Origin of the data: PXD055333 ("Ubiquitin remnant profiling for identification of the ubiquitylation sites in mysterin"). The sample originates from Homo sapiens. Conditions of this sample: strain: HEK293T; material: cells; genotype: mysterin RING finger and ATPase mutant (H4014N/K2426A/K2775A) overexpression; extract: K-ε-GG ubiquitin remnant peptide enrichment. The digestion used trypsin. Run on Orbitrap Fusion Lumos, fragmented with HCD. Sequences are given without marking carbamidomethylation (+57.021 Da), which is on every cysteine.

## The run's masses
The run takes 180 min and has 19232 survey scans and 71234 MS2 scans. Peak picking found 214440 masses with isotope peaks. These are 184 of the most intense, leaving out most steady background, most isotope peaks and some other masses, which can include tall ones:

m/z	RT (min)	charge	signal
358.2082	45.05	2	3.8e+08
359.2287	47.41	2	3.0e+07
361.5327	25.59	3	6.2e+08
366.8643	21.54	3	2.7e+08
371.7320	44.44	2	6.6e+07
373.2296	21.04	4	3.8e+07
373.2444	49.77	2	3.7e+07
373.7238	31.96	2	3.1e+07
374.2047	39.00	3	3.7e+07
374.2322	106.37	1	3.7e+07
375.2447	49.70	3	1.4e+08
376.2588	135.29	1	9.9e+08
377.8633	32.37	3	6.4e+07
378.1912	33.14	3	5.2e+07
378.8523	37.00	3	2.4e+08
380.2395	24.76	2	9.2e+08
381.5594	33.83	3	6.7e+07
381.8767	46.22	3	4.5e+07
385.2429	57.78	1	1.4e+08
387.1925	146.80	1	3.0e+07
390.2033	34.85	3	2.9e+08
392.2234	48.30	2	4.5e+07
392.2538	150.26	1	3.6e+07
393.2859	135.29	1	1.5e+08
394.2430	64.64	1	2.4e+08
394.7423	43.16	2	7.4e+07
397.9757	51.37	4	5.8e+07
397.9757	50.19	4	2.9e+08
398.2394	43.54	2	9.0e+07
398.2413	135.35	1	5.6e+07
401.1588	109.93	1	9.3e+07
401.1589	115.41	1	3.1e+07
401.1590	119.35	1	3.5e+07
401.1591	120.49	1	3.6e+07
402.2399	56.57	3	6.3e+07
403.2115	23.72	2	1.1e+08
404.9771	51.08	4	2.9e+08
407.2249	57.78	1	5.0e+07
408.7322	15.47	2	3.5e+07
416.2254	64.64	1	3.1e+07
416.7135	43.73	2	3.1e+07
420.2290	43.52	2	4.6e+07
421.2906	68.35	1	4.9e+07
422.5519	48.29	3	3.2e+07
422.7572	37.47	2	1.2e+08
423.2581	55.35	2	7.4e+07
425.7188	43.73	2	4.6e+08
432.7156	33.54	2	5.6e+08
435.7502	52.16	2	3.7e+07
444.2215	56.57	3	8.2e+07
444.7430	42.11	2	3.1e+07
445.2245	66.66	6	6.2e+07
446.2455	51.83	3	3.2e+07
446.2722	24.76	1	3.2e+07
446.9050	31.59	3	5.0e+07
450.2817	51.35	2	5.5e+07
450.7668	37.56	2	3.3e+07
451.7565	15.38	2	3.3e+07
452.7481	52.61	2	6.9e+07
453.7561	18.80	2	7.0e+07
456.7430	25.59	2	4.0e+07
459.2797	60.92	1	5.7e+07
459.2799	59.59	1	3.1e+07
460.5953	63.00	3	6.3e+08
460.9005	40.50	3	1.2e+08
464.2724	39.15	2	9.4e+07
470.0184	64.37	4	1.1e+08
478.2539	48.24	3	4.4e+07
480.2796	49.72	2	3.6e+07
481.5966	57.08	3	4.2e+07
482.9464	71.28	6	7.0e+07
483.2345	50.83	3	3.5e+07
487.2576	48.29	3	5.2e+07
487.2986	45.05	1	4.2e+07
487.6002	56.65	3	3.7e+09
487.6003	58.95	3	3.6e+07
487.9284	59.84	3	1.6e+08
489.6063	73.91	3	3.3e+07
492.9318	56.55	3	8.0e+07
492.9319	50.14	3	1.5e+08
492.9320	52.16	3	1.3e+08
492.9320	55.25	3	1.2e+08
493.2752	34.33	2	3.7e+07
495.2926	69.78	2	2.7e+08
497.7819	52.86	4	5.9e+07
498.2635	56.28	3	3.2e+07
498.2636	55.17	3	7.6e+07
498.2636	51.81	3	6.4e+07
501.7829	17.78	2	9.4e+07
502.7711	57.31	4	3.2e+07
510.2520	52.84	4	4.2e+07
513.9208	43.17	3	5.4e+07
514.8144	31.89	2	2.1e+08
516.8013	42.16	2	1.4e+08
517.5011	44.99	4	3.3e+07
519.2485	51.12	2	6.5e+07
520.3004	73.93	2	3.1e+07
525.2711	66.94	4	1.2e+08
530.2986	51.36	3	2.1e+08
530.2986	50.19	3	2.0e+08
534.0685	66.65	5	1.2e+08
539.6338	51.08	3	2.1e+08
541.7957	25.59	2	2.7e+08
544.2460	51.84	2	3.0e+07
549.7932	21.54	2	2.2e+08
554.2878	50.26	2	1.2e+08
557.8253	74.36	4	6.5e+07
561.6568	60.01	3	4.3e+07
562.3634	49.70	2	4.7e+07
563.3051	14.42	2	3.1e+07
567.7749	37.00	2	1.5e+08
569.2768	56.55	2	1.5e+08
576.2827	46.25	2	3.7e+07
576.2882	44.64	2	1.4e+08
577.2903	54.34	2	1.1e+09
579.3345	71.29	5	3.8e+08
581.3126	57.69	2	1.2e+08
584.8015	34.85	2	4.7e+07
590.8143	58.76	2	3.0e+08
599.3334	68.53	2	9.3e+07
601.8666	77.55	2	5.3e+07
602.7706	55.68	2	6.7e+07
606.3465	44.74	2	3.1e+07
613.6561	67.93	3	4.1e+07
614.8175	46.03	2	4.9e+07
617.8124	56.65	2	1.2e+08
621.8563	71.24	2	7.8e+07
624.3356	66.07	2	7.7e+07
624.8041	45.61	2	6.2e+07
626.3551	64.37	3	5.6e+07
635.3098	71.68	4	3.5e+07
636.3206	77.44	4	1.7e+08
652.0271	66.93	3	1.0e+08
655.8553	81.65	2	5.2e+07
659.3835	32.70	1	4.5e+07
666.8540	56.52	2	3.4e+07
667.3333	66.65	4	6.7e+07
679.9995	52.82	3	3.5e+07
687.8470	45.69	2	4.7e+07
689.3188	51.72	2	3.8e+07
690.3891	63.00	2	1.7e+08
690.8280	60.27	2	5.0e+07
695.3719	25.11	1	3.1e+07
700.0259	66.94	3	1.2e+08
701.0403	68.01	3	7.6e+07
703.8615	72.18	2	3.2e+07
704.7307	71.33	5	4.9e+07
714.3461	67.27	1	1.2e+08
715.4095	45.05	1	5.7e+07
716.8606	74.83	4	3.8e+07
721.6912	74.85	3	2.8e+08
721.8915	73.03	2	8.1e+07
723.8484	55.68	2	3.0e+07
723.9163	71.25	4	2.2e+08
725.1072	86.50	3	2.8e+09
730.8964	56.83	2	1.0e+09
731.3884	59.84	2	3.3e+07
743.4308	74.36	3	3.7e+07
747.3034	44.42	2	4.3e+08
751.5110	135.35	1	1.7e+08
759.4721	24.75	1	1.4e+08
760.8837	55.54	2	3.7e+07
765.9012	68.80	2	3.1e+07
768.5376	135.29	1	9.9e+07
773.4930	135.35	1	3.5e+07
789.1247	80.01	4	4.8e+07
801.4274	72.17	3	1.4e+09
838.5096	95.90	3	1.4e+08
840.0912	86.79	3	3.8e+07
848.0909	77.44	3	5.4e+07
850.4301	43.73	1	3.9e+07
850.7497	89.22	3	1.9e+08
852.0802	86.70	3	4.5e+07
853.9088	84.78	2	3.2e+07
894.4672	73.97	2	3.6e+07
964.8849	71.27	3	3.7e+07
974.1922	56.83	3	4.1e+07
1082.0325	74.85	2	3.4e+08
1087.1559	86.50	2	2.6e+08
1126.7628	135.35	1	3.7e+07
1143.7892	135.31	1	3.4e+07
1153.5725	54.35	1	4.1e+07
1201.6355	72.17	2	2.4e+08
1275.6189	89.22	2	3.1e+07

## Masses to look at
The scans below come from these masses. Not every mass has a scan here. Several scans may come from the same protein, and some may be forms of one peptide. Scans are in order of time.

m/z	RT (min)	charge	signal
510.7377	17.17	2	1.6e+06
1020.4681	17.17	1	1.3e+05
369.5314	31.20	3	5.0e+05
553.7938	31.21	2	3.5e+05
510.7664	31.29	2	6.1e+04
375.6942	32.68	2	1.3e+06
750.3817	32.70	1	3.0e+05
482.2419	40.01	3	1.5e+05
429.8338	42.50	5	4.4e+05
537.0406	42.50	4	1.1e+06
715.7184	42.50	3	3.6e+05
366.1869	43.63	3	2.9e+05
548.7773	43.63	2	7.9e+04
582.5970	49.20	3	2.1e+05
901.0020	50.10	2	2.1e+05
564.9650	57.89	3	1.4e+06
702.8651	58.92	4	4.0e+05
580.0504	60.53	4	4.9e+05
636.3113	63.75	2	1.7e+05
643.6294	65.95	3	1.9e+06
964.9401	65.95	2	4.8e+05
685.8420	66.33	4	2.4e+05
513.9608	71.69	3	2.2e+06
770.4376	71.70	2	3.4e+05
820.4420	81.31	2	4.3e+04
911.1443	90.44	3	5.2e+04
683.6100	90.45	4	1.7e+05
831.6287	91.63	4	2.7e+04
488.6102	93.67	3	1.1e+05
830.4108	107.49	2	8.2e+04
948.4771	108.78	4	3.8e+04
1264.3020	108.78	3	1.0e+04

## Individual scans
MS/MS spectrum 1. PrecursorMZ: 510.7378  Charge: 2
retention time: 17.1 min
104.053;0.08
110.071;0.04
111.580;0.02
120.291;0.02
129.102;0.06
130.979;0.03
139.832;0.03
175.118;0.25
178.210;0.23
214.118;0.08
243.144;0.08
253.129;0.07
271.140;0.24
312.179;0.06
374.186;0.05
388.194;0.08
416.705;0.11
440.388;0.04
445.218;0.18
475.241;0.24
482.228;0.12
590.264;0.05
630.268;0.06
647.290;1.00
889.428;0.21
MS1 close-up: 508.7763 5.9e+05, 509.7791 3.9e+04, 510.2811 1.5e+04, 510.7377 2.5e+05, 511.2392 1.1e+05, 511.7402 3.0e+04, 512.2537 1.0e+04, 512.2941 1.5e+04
Annotation:
104.053  immonium M
110.071  immonium H
175.118  y1
312.179  y2
374.186  b2
445.218  y6^2
475.241  y3
590.264  y4
630.268  y5-NH3
647.290  y5
889.428  y6
Suggested sequence: MK(gg)GDYHR
Confidence: 99%
Protein: 14-3-3 protein epsilon (YWHAE, P62258)

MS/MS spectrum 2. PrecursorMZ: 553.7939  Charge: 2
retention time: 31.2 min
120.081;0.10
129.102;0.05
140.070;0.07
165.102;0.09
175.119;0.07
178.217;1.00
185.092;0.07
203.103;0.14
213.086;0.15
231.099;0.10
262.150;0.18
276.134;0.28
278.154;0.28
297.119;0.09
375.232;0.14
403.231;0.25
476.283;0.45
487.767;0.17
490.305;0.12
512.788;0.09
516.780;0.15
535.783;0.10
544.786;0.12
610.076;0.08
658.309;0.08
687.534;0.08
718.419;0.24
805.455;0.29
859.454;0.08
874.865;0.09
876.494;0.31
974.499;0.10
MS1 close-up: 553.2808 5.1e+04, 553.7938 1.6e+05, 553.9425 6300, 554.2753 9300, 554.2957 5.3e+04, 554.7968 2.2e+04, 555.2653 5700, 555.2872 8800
Annotation:
175.119  y1
203.103  a2
213.086  b2-H2O
231.099  b2
262.150  y2
375.232  y3
403.231  y6^2
476.283  y4
544.786  precursor-H2O^2
718.419  y5
805.455  y6
859.454  y7-NH3
876.494  y7
Suggested sequence: ETASK(gg)TLSR
Confidence: 99%
Protein: E3 ubiquitin-protein ligase RNF213 (RNF213, Q63HN8)

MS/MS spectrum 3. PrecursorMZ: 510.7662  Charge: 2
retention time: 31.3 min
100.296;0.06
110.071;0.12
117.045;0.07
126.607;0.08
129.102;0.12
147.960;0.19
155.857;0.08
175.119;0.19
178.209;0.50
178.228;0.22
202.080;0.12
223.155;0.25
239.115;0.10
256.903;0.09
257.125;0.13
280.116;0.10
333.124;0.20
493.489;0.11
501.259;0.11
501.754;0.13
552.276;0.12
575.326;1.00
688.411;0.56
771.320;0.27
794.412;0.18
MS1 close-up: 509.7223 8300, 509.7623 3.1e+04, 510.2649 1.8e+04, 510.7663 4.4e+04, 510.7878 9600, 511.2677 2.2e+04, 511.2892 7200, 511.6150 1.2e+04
Annotation:
175.119  y1
202.080  b3
333.124  b4
501.754  precursor-H2O^2
575.326  y4
688.411  y5
Suggested sequence: GGSMLGTK(gg)R
Confidence: 99%
Protein: ATP-dependent 6-phosphofructokinase, liver type (PFKL, P17858)

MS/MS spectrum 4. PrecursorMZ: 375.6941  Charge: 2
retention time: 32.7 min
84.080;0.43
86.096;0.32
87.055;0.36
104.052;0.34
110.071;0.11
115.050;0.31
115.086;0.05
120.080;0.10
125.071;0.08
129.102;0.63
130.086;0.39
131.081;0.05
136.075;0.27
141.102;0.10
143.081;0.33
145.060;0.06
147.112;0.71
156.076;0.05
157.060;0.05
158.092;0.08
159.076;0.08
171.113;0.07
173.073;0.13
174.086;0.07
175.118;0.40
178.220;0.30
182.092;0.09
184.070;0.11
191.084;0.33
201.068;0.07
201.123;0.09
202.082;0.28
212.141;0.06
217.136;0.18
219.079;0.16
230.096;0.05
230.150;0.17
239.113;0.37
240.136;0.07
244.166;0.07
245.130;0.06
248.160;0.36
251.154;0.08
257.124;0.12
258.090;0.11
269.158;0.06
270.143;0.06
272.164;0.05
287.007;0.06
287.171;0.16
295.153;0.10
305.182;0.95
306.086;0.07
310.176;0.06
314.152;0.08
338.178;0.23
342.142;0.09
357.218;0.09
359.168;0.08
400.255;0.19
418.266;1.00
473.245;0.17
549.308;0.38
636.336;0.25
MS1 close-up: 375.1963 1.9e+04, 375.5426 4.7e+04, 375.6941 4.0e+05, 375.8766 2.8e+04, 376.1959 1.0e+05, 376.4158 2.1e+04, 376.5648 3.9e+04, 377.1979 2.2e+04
Relative to scan 3, the neutral mass is about 270.14 Da lighter. Recurring here: scan 3's b3. Shifted by that mass: scan 3's y4 to 305.182 (y3 here), y5 to 418.266 (y4 here).
Annotation:
84.080  immonium K-NH3
86.096  immonium L/I
87.055  a2
104.052  immonium M
115.050  b2
129.102  y1-H2O
130.086  y1-NH3
131.081  int. GT-CO
145.060  int. GS
147.112  y1
159.076  int. GT
171.113  int. LG
174.086  a3
184.070  b3-H2O
191.084  int. SM-CO
201.068  int. SM-H2O
201.123  y4-NH3^2
202.082  b3
217.136  int. ML-CO
219.079  int. SM
230.150  y2-H2O
245.130  int. ML
248.160  y2
287.171  y3-H2O
305.182  y3
338.178  y7-H2O^2
400.255  y4-H2O
418.266  y4
549.308  y5
636.336  y6
Suggested sequence: GGSMLGTK
Confidence: 99%
Protein: ATP-dependent 6-phosphofructokinase, liver type (PFKL, P17858)

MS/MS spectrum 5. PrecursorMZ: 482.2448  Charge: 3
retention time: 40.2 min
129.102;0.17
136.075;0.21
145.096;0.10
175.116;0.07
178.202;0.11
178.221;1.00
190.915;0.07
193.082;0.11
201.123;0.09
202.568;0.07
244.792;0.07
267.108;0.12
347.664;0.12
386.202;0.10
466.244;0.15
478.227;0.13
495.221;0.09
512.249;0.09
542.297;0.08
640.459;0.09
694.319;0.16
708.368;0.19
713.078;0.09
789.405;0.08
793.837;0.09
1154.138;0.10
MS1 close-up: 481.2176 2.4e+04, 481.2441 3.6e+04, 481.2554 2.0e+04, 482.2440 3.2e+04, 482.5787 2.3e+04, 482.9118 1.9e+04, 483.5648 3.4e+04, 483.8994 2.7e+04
Annotation:
136.075  immonium Y
175.116  y1
267.108  b2
466.244  y3
495.221  b4
708.368  y5
Suggested sequence: HEEVK(gg)ELYQR
Confidence: 99%
Protein: Ubiquitin carboxyl-terminal hydrolase 48 (USP48, Q86UV5)

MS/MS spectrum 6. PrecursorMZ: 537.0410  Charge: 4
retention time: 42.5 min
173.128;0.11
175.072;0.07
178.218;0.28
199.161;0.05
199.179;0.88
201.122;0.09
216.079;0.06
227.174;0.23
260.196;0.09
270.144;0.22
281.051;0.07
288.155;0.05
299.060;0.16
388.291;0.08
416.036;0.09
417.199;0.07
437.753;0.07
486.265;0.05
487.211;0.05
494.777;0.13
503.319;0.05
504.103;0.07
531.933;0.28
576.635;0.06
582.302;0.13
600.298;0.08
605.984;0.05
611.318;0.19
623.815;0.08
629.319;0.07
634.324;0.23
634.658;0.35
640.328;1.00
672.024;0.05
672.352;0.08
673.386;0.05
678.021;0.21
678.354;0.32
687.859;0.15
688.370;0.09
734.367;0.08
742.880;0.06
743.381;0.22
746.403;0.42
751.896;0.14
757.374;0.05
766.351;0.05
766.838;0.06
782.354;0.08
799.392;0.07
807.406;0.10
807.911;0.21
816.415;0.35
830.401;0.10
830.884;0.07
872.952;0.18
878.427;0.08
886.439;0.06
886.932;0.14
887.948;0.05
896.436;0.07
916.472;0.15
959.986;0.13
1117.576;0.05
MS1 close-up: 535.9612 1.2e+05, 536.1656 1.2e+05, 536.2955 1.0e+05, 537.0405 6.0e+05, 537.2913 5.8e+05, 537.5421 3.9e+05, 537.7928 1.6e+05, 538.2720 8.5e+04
Annotation:
173.128  int. IS-CO
175.072  int. SS
199.179  a2
201.122  int. IS
227.174  b2
260.196  y2
270.144  int. ISS-H2O
288.155  int. ISS
388.291  y3
417.199  int. SSIE
437.753  y8^2
486.265  b13^3
494.777  y9^2
503.319  y4
582.302  y15^3
611.318  y16^3
623.815  y11^2
629.319  b17^3
640.328  y17^3
672.352  y6-NH3
678.021  y18^3
678.354  y18^3 isotope
687.859  y12^2
742.880  y13-H2O^2
743.381  y13-NH3^2
746.403  y7
751.896  y13^2
807.406  y14-H2O^2
807.911  y14-NH3^2
816.415  y14^2
872.952  y15^2
916.472  y16^2
959.986  y17^2
1117.576  y10
Suggested sequence: IISSIEQKEENKGGEDKLK
Confidence: 99%
Protein: 14-3-3 protein epsilon (YWHAE, P62258)

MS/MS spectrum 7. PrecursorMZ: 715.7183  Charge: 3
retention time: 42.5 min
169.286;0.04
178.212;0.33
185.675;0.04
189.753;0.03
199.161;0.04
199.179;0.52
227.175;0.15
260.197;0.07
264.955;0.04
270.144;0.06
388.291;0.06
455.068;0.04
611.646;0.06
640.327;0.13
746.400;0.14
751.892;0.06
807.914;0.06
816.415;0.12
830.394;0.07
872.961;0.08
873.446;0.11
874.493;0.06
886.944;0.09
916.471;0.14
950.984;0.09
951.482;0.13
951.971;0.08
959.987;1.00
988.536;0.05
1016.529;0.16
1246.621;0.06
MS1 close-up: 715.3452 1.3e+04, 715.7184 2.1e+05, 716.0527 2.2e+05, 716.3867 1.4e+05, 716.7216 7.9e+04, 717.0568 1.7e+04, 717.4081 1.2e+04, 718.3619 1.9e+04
The same neutral mass as scan 6, in a different charge state and at about the same time. Shared peaks include that scan's y3, y7, y13^2, y14^2, y15^2, y16^2, y17^2 and y17^3.
Annotation:
199.179  a2
227.175  b2
260.197  y2
388.291  y3
640.327  y17^3
746.400  y7
751.892  y13^2
816.415  y14^2
872.961  y15^2
874.493  y8
916.471  y16^2
950.984  y17-H2O^2
951.482  y17-NH3^2
959.987  y17^2
988.536  y9
1016.529  y18^2
1246.621  y11
Suggested sequence: IISSIEQKEENKGGEDKLK
Confidence: 99%
Protein: 14-3-3 protein epsilon (YWHAE, P62258)

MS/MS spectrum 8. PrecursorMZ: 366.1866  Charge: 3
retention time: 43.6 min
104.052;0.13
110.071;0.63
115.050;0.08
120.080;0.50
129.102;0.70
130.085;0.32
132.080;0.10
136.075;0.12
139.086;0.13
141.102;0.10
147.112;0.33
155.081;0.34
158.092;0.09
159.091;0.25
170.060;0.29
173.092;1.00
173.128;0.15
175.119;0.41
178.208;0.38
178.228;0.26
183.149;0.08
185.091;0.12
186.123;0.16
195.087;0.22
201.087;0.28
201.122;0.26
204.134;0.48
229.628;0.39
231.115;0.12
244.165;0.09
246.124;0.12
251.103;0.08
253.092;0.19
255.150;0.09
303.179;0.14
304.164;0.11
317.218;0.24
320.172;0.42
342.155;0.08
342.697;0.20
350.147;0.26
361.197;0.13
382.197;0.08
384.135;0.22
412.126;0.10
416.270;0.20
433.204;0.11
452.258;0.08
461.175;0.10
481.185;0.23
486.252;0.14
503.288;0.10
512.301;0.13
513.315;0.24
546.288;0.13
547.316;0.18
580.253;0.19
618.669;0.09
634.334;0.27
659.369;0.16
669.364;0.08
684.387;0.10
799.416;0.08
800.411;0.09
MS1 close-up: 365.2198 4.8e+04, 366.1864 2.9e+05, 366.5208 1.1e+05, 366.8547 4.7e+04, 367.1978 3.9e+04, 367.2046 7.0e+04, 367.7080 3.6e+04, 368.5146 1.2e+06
Annotation:
104.052  immonium M
110.071  immonium H
129.102  y1-H2O
130.085  y1-NH3
147.112  y1
173.092  a2
186.123  y2-H2O
201.087  b2
204.134  y2
317.218  y3
342.697  y6^2
350.147  int. PDH
384.135  int. DHM
481.185  int. PDHM
580.253  int. PDHMV
684.387  y6
799.416  y7
Suggested sequence: AEPDHMVLGK
Confidence: 95%
Protein: Isoleucine--tRNA ligase, cytoplasmic (IARS1, P41252)

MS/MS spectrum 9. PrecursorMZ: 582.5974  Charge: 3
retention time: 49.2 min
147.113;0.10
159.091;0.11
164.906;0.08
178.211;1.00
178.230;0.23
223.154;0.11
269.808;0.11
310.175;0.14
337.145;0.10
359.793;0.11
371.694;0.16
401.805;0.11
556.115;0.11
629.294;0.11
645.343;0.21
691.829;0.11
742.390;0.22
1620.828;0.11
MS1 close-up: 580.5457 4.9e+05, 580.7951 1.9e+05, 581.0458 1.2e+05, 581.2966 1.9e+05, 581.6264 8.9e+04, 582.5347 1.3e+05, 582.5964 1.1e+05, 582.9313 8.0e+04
Annotation: -
Suggested sequence: no reliable match

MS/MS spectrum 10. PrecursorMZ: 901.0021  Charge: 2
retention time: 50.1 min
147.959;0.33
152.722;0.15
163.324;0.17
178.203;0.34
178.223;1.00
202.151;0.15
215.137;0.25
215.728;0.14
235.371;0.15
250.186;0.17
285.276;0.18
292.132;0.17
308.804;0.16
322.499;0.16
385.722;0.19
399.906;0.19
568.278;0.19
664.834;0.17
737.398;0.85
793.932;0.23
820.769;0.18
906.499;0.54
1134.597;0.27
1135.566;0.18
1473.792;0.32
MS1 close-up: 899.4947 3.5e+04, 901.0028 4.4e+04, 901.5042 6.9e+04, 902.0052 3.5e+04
Annotation:
215.137  b2
737.398  y12^2
793.932  y13^2
906.499  y8
1134.597  y10
1473.792  y12
Suggested sequence: TILPK(gg)NNPPTIVHDK
Confidence: 90%
Protein: Target of Myb1 membrane trafficking protein (TOM1, O60784)

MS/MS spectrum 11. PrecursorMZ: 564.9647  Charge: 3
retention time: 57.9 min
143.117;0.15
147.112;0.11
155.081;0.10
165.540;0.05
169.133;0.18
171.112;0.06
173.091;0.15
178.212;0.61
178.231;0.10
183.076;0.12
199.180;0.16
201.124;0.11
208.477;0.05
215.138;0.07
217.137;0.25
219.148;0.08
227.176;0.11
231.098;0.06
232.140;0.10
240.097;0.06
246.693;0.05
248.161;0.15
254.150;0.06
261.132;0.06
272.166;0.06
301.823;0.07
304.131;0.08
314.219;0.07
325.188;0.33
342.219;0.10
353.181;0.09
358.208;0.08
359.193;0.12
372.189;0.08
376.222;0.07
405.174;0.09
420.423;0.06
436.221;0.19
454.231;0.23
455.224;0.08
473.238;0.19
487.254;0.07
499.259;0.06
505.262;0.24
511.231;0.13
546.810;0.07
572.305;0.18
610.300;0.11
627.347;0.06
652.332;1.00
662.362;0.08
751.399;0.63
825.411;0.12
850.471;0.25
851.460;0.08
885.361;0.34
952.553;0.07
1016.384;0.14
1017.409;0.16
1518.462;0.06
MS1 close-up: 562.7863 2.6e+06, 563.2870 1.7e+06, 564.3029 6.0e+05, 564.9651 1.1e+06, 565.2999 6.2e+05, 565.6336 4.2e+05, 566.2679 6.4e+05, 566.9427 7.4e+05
Annotation:
143.117  int. GI-CO
147.112  y1
171.112  int. GI
173.091  a2
183.076  b2-H2O
215.138  int. IT
231.098  int. TE
240.097  b3-H2O
248.161  y2
353.181  b4-H2O
358.208  y3-H2O
359.193  y3-NH3
372.189  int. EK(gg)
376.222  y3
454.231  b5-H2O
455.224  int. TEK(gg)-H2O
473.238  int. TEK(gg)
487.254  y4-H2O
505.262  y4
546.810  y8^2
572.305  int. TEK(gg)V
652.332  y5
751.399  y6
825.411  b7-H2O
850.471  y7
Suggested sequence: EAGITEK(gg)VVFEQTK
Confidence: 99%
Protein: Triosephosphate isomerase (TPI1, P60174)

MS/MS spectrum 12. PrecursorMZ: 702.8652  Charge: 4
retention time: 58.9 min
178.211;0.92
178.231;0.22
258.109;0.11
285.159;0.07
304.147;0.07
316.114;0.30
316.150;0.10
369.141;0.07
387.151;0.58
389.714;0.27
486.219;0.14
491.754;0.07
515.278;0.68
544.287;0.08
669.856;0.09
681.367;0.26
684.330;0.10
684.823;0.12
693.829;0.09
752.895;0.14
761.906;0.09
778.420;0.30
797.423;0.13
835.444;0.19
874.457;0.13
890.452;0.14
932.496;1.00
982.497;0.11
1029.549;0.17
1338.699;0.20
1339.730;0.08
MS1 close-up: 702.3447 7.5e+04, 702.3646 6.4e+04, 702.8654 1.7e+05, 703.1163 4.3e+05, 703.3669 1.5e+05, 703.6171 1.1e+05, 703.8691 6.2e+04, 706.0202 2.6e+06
Annotation:
258.109  int. AAD
389.714  y8^2
515.278  y11^2
669.856  b12^2
681.367  y7
752.895  b14-H2O^2
761.906  b14^2
778.420  y8
797.423  b15^2
835.444  y9
890.452  b17^2
932.496  y10
1029.549  y11
Suggested sequence: AK(gg)AADRLPNLSSPSAEGPPGPPSGPAPR
Confidence: 90%
Protein: Target of Myb1 membrane trafficking protein (TOM1, O60784)

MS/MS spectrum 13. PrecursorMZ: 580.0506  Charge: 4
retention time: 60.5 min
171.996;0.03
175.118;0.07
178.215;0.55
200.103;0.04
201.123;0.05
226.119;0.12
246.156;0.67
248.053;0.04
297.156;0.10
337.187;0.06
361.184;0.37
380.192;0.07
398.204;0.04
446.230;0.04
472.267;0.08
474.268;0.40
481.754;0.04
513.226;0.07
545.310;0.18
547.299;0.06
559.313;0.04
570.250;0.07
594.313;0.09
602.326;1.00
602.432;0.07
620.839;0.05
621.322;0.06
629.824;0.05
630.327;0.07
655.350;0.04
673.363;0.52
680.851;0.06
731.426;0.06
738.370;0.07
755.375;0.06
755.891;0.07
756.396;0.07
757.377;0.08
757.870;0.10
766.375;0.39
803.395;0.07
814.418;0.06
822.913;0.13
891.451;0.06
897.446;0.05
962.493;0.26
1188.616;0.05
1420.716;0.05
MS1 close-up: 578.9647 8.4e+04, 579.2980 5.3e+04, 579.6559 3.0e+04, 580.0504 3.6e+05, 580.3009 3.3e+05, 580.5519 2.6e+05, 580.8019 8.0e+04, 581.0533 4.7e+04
Annotation:
175.118  y1
200.103  int. QA
226.119  int. PQ
246.156  y2
297.156  int. APQ
337.187  y7^2
361.184  y3
398.204  int. PQAT
446.230  b6^2
474.268  y4
481.754  b7^2
545.310  y5
570.250  int. PQATDG
594.313  b9^2
602.326  y6
621.322  b10-NH3^2
629.824  b10^2
630.327  b10^2 isotope
655.350  y7-H2O
673.363  y7
757.377  b13-H2O^2
757.870  b13-NH3^2
766.375  b13^2
814.418  b14-NH3^2
822.913  b14^2
891.451  b6
962.493  b7
Suggested sequence: K(gg)EVKYEAPQATDGLAGALDAR
Confidence: 70%
Other contenders: KEVK(gg)YEAPQATDGLAGALDAR (prob. 25%)
Protein: Target of Myb1 membrane trafficking protein (TOM1, O60784)

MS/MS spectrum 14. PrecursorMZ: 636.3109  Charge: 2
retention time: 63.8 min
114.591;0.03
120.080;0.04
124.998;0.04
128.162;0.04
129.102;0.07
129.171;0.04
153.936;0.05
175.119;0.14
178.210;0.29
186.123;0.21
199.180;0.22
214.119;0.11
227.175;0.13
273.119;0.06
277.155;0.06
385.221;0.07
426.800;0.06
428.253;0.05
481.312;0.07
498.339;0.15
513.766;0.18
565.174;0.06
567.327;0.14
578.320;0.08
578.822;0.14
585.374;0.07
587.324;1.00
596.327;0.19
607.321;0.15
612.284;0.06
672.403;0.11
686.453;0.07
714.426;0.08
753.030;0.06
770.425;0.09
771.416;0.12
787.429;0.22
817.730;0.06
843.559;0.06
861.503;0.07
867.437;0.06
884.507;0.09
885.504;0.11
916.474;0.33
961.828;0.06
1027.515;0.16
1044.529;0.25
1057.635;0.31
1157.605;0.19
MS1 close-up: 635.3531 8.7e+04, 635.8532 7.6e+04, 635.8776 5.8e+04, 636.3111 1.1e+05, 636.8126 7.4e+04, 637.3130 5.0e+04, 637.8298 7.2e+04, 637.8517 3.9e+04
Annotation: -
Suggested sequence: unassigned
Seems to contain ions of: LLQEDSSPLLR [z=2] - y1 175.119, b2 227.175, y4 498.339, y5 585.374, y6 672.403, y7 787.429, y8 916.474, y9 1044.529

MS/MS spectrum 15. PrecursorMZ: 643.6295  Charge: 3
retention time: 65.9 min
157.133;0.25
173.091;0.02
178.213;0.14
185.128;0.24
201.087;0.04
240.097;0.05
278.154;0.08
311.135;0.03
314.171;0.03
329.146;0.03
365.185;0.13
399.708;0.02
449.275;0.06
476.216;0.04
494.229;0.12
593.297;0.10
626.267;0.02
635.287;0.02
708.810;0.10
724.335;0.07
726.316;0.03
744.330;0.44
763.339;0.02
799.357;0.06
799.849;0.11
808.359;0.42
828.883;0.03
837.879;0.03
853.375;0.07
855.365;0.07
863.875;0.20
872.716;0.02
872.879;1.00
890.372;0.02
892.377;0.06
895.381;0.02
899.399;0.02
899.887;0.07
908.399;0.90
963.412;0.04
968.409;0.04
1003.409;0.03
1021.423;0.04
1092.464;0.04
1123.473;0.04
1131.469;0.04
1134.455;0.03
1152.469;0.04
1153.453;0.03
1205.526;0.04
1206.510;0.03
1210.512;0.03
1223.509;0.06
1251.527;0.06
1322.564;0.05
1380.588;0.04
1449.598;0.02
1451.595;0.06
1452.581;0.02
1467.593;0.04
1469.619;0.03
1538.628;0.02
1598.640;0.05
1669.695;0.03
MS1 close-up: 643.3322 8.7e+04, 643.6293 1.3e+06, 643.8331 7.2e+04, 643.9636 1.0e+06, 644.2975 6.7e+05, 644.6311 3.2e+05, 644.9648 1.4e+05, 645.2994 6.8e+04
Annotation:
157.133  a2
173.091  int. AE-CO
185.128  b2
201.087  int. AE
278.154  y2
311.135  int. AEQ-H2O
314.171  b3
329.146  int. AEQ
365.185  y3
399.708  b7^2
476.216  y4-H2O
494.229  y4
593.297  y5
635.287  y10-H2O^2
708.810  y11^2
724.335  y6
744.330  y12^2
799.357  y13-H2O^2
799.849  y13-NH3^2
808.359  y13^2
853.375  y7
863.875  y14-H2O^2
872.879  y14^2
899.399  y15-H2O^2
899.887  y15-NH3^2
908.399  y15^2
968.409  y8
1131.469  y9
Suggested sequence: LAEQAERYDEMVESMK
Confidence: 99%
Protein: 14-3-3 protein epsilon (YWHAE, P62258)

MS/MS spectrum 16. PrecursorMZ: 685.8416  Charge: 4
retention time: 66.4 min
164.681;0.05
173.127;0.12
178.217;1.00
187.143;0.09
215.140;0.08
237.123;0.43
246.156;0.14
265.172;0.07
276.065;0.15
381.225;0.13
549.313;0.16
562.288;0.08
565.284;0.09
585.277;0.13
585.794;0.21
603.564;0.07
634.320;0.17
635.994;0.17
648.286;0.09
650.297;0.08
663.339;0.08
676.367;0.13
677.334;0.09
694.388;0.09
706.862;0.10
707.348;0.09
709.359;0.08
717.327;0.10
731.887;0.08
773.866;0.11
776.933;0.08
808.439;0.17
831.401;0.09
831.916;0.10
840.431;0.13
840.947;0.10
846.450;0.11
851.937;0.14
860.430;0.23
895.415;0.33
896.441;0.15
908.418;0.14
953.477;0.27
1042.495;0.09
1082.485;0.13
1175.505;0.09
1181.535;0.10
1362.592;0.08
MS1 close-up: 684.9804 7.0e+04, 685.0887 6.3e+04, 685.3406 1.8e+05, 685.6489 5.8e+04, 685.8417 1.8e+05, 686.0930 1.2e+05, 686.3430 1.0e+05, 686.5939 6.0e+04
Annotation:
381.225  y3
549.313  y5
694.388  b11^2
860.430  b14^2
908.418  y8
1181.535  y10
Suggested sequence: MPLK(gg)TLHPLLEDGCIEDDPAPHK
Confidence: 90%
Protein: E3 ubiquitin-protein ligase RNF213 (RNF213, Q63HN8)

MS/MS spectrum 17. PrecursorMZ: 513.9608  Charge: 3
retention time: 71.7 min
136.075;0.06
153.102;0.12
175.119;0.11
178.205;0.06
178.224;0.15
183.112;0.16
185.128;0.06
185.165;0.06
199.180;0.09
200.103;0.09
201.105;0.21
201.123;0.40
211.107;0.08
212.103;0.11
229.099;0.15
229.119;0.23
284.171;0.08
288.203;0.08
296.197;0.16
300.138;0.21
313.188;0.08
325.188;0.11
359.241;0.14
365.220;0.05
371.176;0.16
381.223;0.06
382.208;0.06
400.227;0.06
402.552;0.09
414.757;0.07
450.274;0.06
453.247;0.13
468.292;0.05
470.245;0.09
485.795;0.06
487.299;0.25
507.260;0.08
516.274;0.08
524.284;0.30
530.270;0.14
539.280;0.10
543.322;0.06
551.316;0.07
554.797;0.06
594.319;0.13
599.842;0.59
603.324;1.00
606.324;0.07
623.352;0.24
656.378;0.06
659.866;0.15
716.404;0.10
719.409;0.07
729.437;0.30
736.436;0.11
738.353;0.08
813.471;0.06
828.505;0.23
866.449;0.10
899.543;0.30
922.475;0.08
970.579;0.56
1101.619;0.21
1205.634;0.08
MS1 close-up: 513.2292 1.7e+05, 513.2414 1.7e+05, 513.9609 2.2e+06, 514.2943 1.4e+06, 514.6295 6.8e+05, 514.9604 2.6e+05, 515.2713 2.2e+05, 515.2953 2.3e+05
Annotation:
175.119  y1
185.128  int. AL
200.103  int. QA
201.105  int. PM-CO
201.123  a2
211.107  b2-H2O
229.099  int. PM
229.119  b2
288.203  y2
300.138  int. PMA
313.188  int. QAL
359.241  y3
365.220  y5^2
371.176  int. PMAA
400.227  y10^3
414.757  y6^2
450.274  y7^2
470.245  int. PMAAV
485.795  y8^2
487.299  y4
551.316  y9^2
599.842  y10^2
656.378  y11^2
729.437  y5
828.505  y6
899.543  y7
970.579  y8
1101.619  y9
Suggested sequence: EVIPMAAVK(gg)QALR
Confidence: 99%
Protein: Bcl-2-like protein 1 (BCL2L1, Q07817)

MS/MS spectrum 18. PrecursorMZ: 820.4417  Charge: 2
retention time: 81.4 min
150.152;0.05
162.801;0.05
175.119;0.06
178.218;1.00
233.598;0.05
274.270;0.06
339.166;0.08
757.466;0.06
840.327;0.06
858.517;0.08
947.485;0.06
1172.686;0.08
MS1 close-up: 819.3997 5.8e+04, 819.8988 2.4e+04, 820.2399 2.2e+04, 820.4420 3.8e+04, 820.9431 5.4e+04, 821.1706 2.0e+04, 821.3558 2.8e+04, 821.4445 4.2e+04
Annotation:
175.119  y1
339.166  b3
757.466  y5
858.517  y6
Suggested sequence: (pyro)-QNLESNLTNLIK(gg)R
Confidence: 90%
Protein: E3 ubiquitin-protein ligase Midline-1 (MID1, O15344)

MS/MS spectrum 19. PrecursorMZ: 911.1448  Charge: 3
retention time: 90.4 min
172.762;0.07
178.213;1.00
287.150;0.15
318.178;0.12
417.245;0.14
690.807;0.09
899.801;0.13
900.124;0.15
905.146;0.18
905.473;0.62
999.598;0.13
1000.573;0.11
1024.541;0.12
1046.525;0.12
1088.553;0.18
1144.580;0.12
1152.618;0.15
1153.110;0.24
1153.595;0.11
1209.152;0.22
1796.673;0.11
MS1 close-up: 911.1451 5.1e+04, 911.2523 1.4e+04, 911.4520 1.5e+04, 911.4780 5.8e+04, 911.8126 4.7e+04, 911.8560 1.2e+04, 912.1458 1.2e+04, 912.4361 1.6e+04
Annotation:
287.150  a2
318.178  y3
417.245  y4
905.146  precursor-H2O^3
905.473  precursor-NH3^3
999.598  y8
1088.553  y18^2
1152.618  y19^2
1153.110  y19^2 isotope
1209.152  y20^2
Suggested sequence: QWLQEIDRYASENVNK(gg)LLVGNK
Confidence: 90%
Protein: Ras-related protein Rab-1A (RAB1A, P62820) (or a close relative)

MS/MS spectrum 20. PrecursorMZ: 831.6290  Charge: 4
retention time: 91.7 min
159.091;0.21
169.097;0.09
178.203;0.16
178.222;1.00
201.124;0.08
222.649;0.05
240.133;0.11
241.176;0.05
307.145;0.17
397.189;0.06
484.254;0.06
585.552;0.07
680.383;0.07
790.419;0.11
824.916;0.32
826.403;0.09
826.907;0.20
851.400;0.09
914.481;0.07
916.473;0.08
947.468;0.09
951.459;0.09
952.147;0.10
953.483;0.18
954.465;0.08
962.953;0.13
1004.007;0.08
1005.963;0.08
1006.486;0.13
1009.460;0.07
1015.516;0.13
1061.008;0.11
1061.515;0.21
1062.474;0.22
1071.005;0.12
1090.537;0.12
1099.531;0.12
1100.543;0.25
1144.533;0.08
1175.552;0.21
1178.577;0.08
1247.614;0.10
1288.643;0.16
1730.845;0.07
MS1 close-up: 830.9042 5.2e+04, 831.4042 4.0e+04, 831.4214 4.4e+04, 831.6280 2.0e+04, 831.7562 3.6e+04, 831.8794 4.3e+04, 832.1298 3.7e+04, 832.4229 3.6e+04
Annotation:
159.091  immonium W
201.124  b2
790.419  y6
824.916  y13^2
953.483  y7
1005.963  y17^2
1090.537  y8
Suggested sequence: ISEVFDCWFESGSMPYAQVHYPFENKR
Confidence: 60%
Protein: Isoleucine--tRNA ligase, cytoplasmic (IARS1, P41252), if the peptide is right

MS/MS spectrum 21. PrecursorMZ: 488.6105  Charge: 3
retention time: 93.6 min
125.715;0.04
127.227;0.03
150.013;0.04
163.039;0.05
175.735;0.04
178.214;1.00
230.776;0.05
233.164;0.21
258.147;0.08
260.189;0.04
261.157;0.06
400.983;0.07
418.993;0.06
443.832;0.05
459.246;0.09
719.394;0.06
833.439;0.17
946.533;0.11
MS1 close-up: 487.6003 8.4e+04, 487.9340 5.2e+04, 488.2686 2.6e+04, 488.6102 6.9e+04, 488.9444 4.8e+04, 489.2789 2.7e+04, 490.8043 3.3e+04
Annotation:
233.164  a2
261.157  b2
459.246  y3
719.394  y5
833.439  y6
946.533  y7
Suggested sequence: FLSGIINFIHFR
Confidence: 90%
Protein: Kinetochore protein Nuf2 (NUF2, Q9BZD4)

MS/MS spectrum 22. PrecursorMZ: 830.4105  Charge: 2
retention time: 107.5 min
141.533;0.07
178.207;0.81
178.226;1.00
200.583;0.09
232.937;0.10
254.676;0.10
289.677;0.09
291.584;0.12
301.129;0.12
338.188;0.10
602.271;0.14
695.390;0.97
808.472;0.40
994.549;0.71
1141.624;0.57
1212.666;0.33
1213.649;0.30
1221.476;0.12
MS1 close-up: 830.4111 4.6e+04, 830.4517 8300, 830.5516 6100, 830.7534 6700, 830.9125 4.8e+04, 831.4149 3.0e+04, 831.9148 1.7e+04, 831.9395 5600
Annotation:
301.129  b3
338.188  y2
602.271  b6-CH4SO
695.390  y5
808.472  y6
994.549  y7
1141.624  y8
1212.666  y9
Suggested sequence: GWGM(ox)AFWIPFIYR
Confidence: 99%
Protein: Ribonucleases P/MRP protein subunit POP1 (POP1, Q99575)

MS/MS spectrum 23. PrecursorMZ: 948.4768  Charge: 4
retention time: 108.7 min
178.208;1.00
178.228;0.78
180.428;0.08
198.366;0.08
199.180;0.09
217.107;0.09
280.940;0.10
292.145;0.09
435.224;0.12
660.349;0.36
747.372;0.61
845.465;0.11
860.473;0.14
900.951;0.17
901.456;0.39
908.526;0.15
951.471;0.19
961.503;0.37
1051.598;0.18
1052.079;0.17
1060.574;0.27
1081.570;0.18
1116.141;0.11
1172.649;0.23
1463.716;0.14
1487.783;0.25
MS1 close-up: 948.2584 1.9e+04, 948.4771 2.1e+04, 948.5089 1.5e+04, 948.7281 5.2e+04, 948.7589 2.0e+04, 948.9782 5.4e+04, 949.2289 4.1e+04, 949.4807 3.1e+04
Annotation:
199.180  a2
660.349  y6
747.372  y7
860.473  y8
900.951  y17^2
901.456  b16-NH3^2
951.471  y18^2
961.503  y9
1060.574  y10
1463.716  b13
1487.783  y14
Suggested sequence: ILSSK(gg)MGMEAVMALLEATPDTPACVVTLSGNQSVR
Confidence: 90%
Protein: ATP-dependent 6-phosphofructokinase, liver type (PFKL, P17858)

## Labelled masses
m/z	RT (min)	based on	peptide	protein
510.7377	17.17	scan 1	MK(gg)GDYHR	YWHAE
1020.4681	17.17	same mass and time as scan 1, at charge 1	MK(gg)GDYHR	YWHAE
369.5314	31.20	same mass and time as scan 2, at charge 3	ETASK(gg)TLSR	RNF213
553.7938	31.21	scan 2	ETASK(gg)TLSR	RNF213
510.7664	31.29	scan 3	GGSMLGTK(gg)R	PFKL
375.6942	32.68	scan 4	GGSMLGTK	PFKL
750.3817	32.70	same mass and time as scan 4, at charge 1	GGSMLGTK	PFKL
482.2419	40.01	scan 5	HEEVK(gg)ELYQR	USP48
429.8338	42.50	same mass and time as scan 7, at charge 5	IISSIEQKEENKGGEDKLK	YWHAE
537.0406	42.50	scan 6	IISSIEQKEENKGGEDKLK	YWHAE
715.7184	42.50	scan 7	IISSIEQKEENKGGEDKLK	YWHAE
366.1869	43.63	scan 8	AEPDHMVLGK	IARS1
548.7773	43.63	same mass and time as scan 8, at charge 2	AEPDHMVLGK	IARS1
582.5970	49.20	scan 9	no label	-
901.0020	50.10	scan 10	TILPK(gg)NNPPTIVHDK	TOM1
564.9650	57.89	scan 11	EAGITEK(gg)VVFEQTK	TPI1
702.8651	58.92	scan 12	AK(gg)AADRLPNLSSPSAEGPPGPPSGPAPR	TOM1
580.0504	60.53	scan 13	K(gg)EVKYEAPQATDGLAGALDAR (site uncertain)	TOM1
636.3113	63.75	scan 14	no label	-
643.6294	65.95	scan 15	LAEQAERYDEMVESMK	YWHAE
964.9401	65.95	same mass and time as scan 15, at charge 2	LAEQAERYDEMVESMK	YWHAE
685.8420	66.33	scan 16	MPLK(gg)TLHPLLEDGCIEDDPAPHK	RNF213
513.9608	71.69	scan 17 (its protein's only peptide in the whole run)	EVIPMAAVK(gg)QALR	BCL2L1 (rests on one peptide)
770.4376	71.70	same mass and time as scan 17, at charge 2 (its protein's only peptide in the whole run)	EVIPMAAVK(gg)QALR	BCL2L1 (rests on one peptide)
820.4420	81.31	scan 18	(pyro)-QNLESNLTNLIK(gg)R	MID1
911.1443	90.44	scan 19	QWLQEIDRYASENVNK(gg)LLVGNK	RAB1A (or a close relative)
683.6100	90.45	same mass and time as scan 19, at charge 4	QWLQEIDRYASENVNK(gg)LLVGNK	RAB1A (or a close relative)
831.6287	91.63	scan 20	ISEVFDCWFESGSMPYAQVHYPFENKR (uncertain)	IARS1, if the peptide is right
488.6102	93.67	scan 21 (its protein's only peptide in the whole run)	FLSGIINFIHFR	NUF2 (rests on one peptide)
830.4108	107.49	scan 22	GWGM(ox)AFWIPFIYR	POP1
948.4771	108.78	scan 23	ILSSK(gg)MGMEAVMALLEATPDTPACVVTLSGNQSVR	PFKL
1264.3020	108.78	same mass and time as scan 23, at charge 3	ILSSK(gg)MGMEAVMALLEATPDTPACVVTLSGNQSVR	PFKL

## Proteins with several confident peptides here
- Scans 1, 6, 7 and 15: 3 peptides of 14-3-3 protein epsilon (YWHAE, P62258). These scans cover residues 13-28, 62-80 and 124-130 of its 255 residues.
- Scans 2 and 16: 2 peptides of E3 ubiquitin-protein ligase RNF213 (RNF213, Q63HN8). These scans cover residues 2855-2877 and 3983-3991 of its 5207 residues.
- Scans 3, 4 and 23: 3 peptides of ATP-dependent 6-phosphofructokinase, liver type (PFKL, P17858). These scans cover residues 311-345 and 462-470 of its 780 residues.
- Scans 10, 12 and 13: 3 peptides of Target of Myb1 membrane trafficking protein (TOM1, O60784). These scans cover residues 102-116, 382-402 and 451-478 of its 492 residues.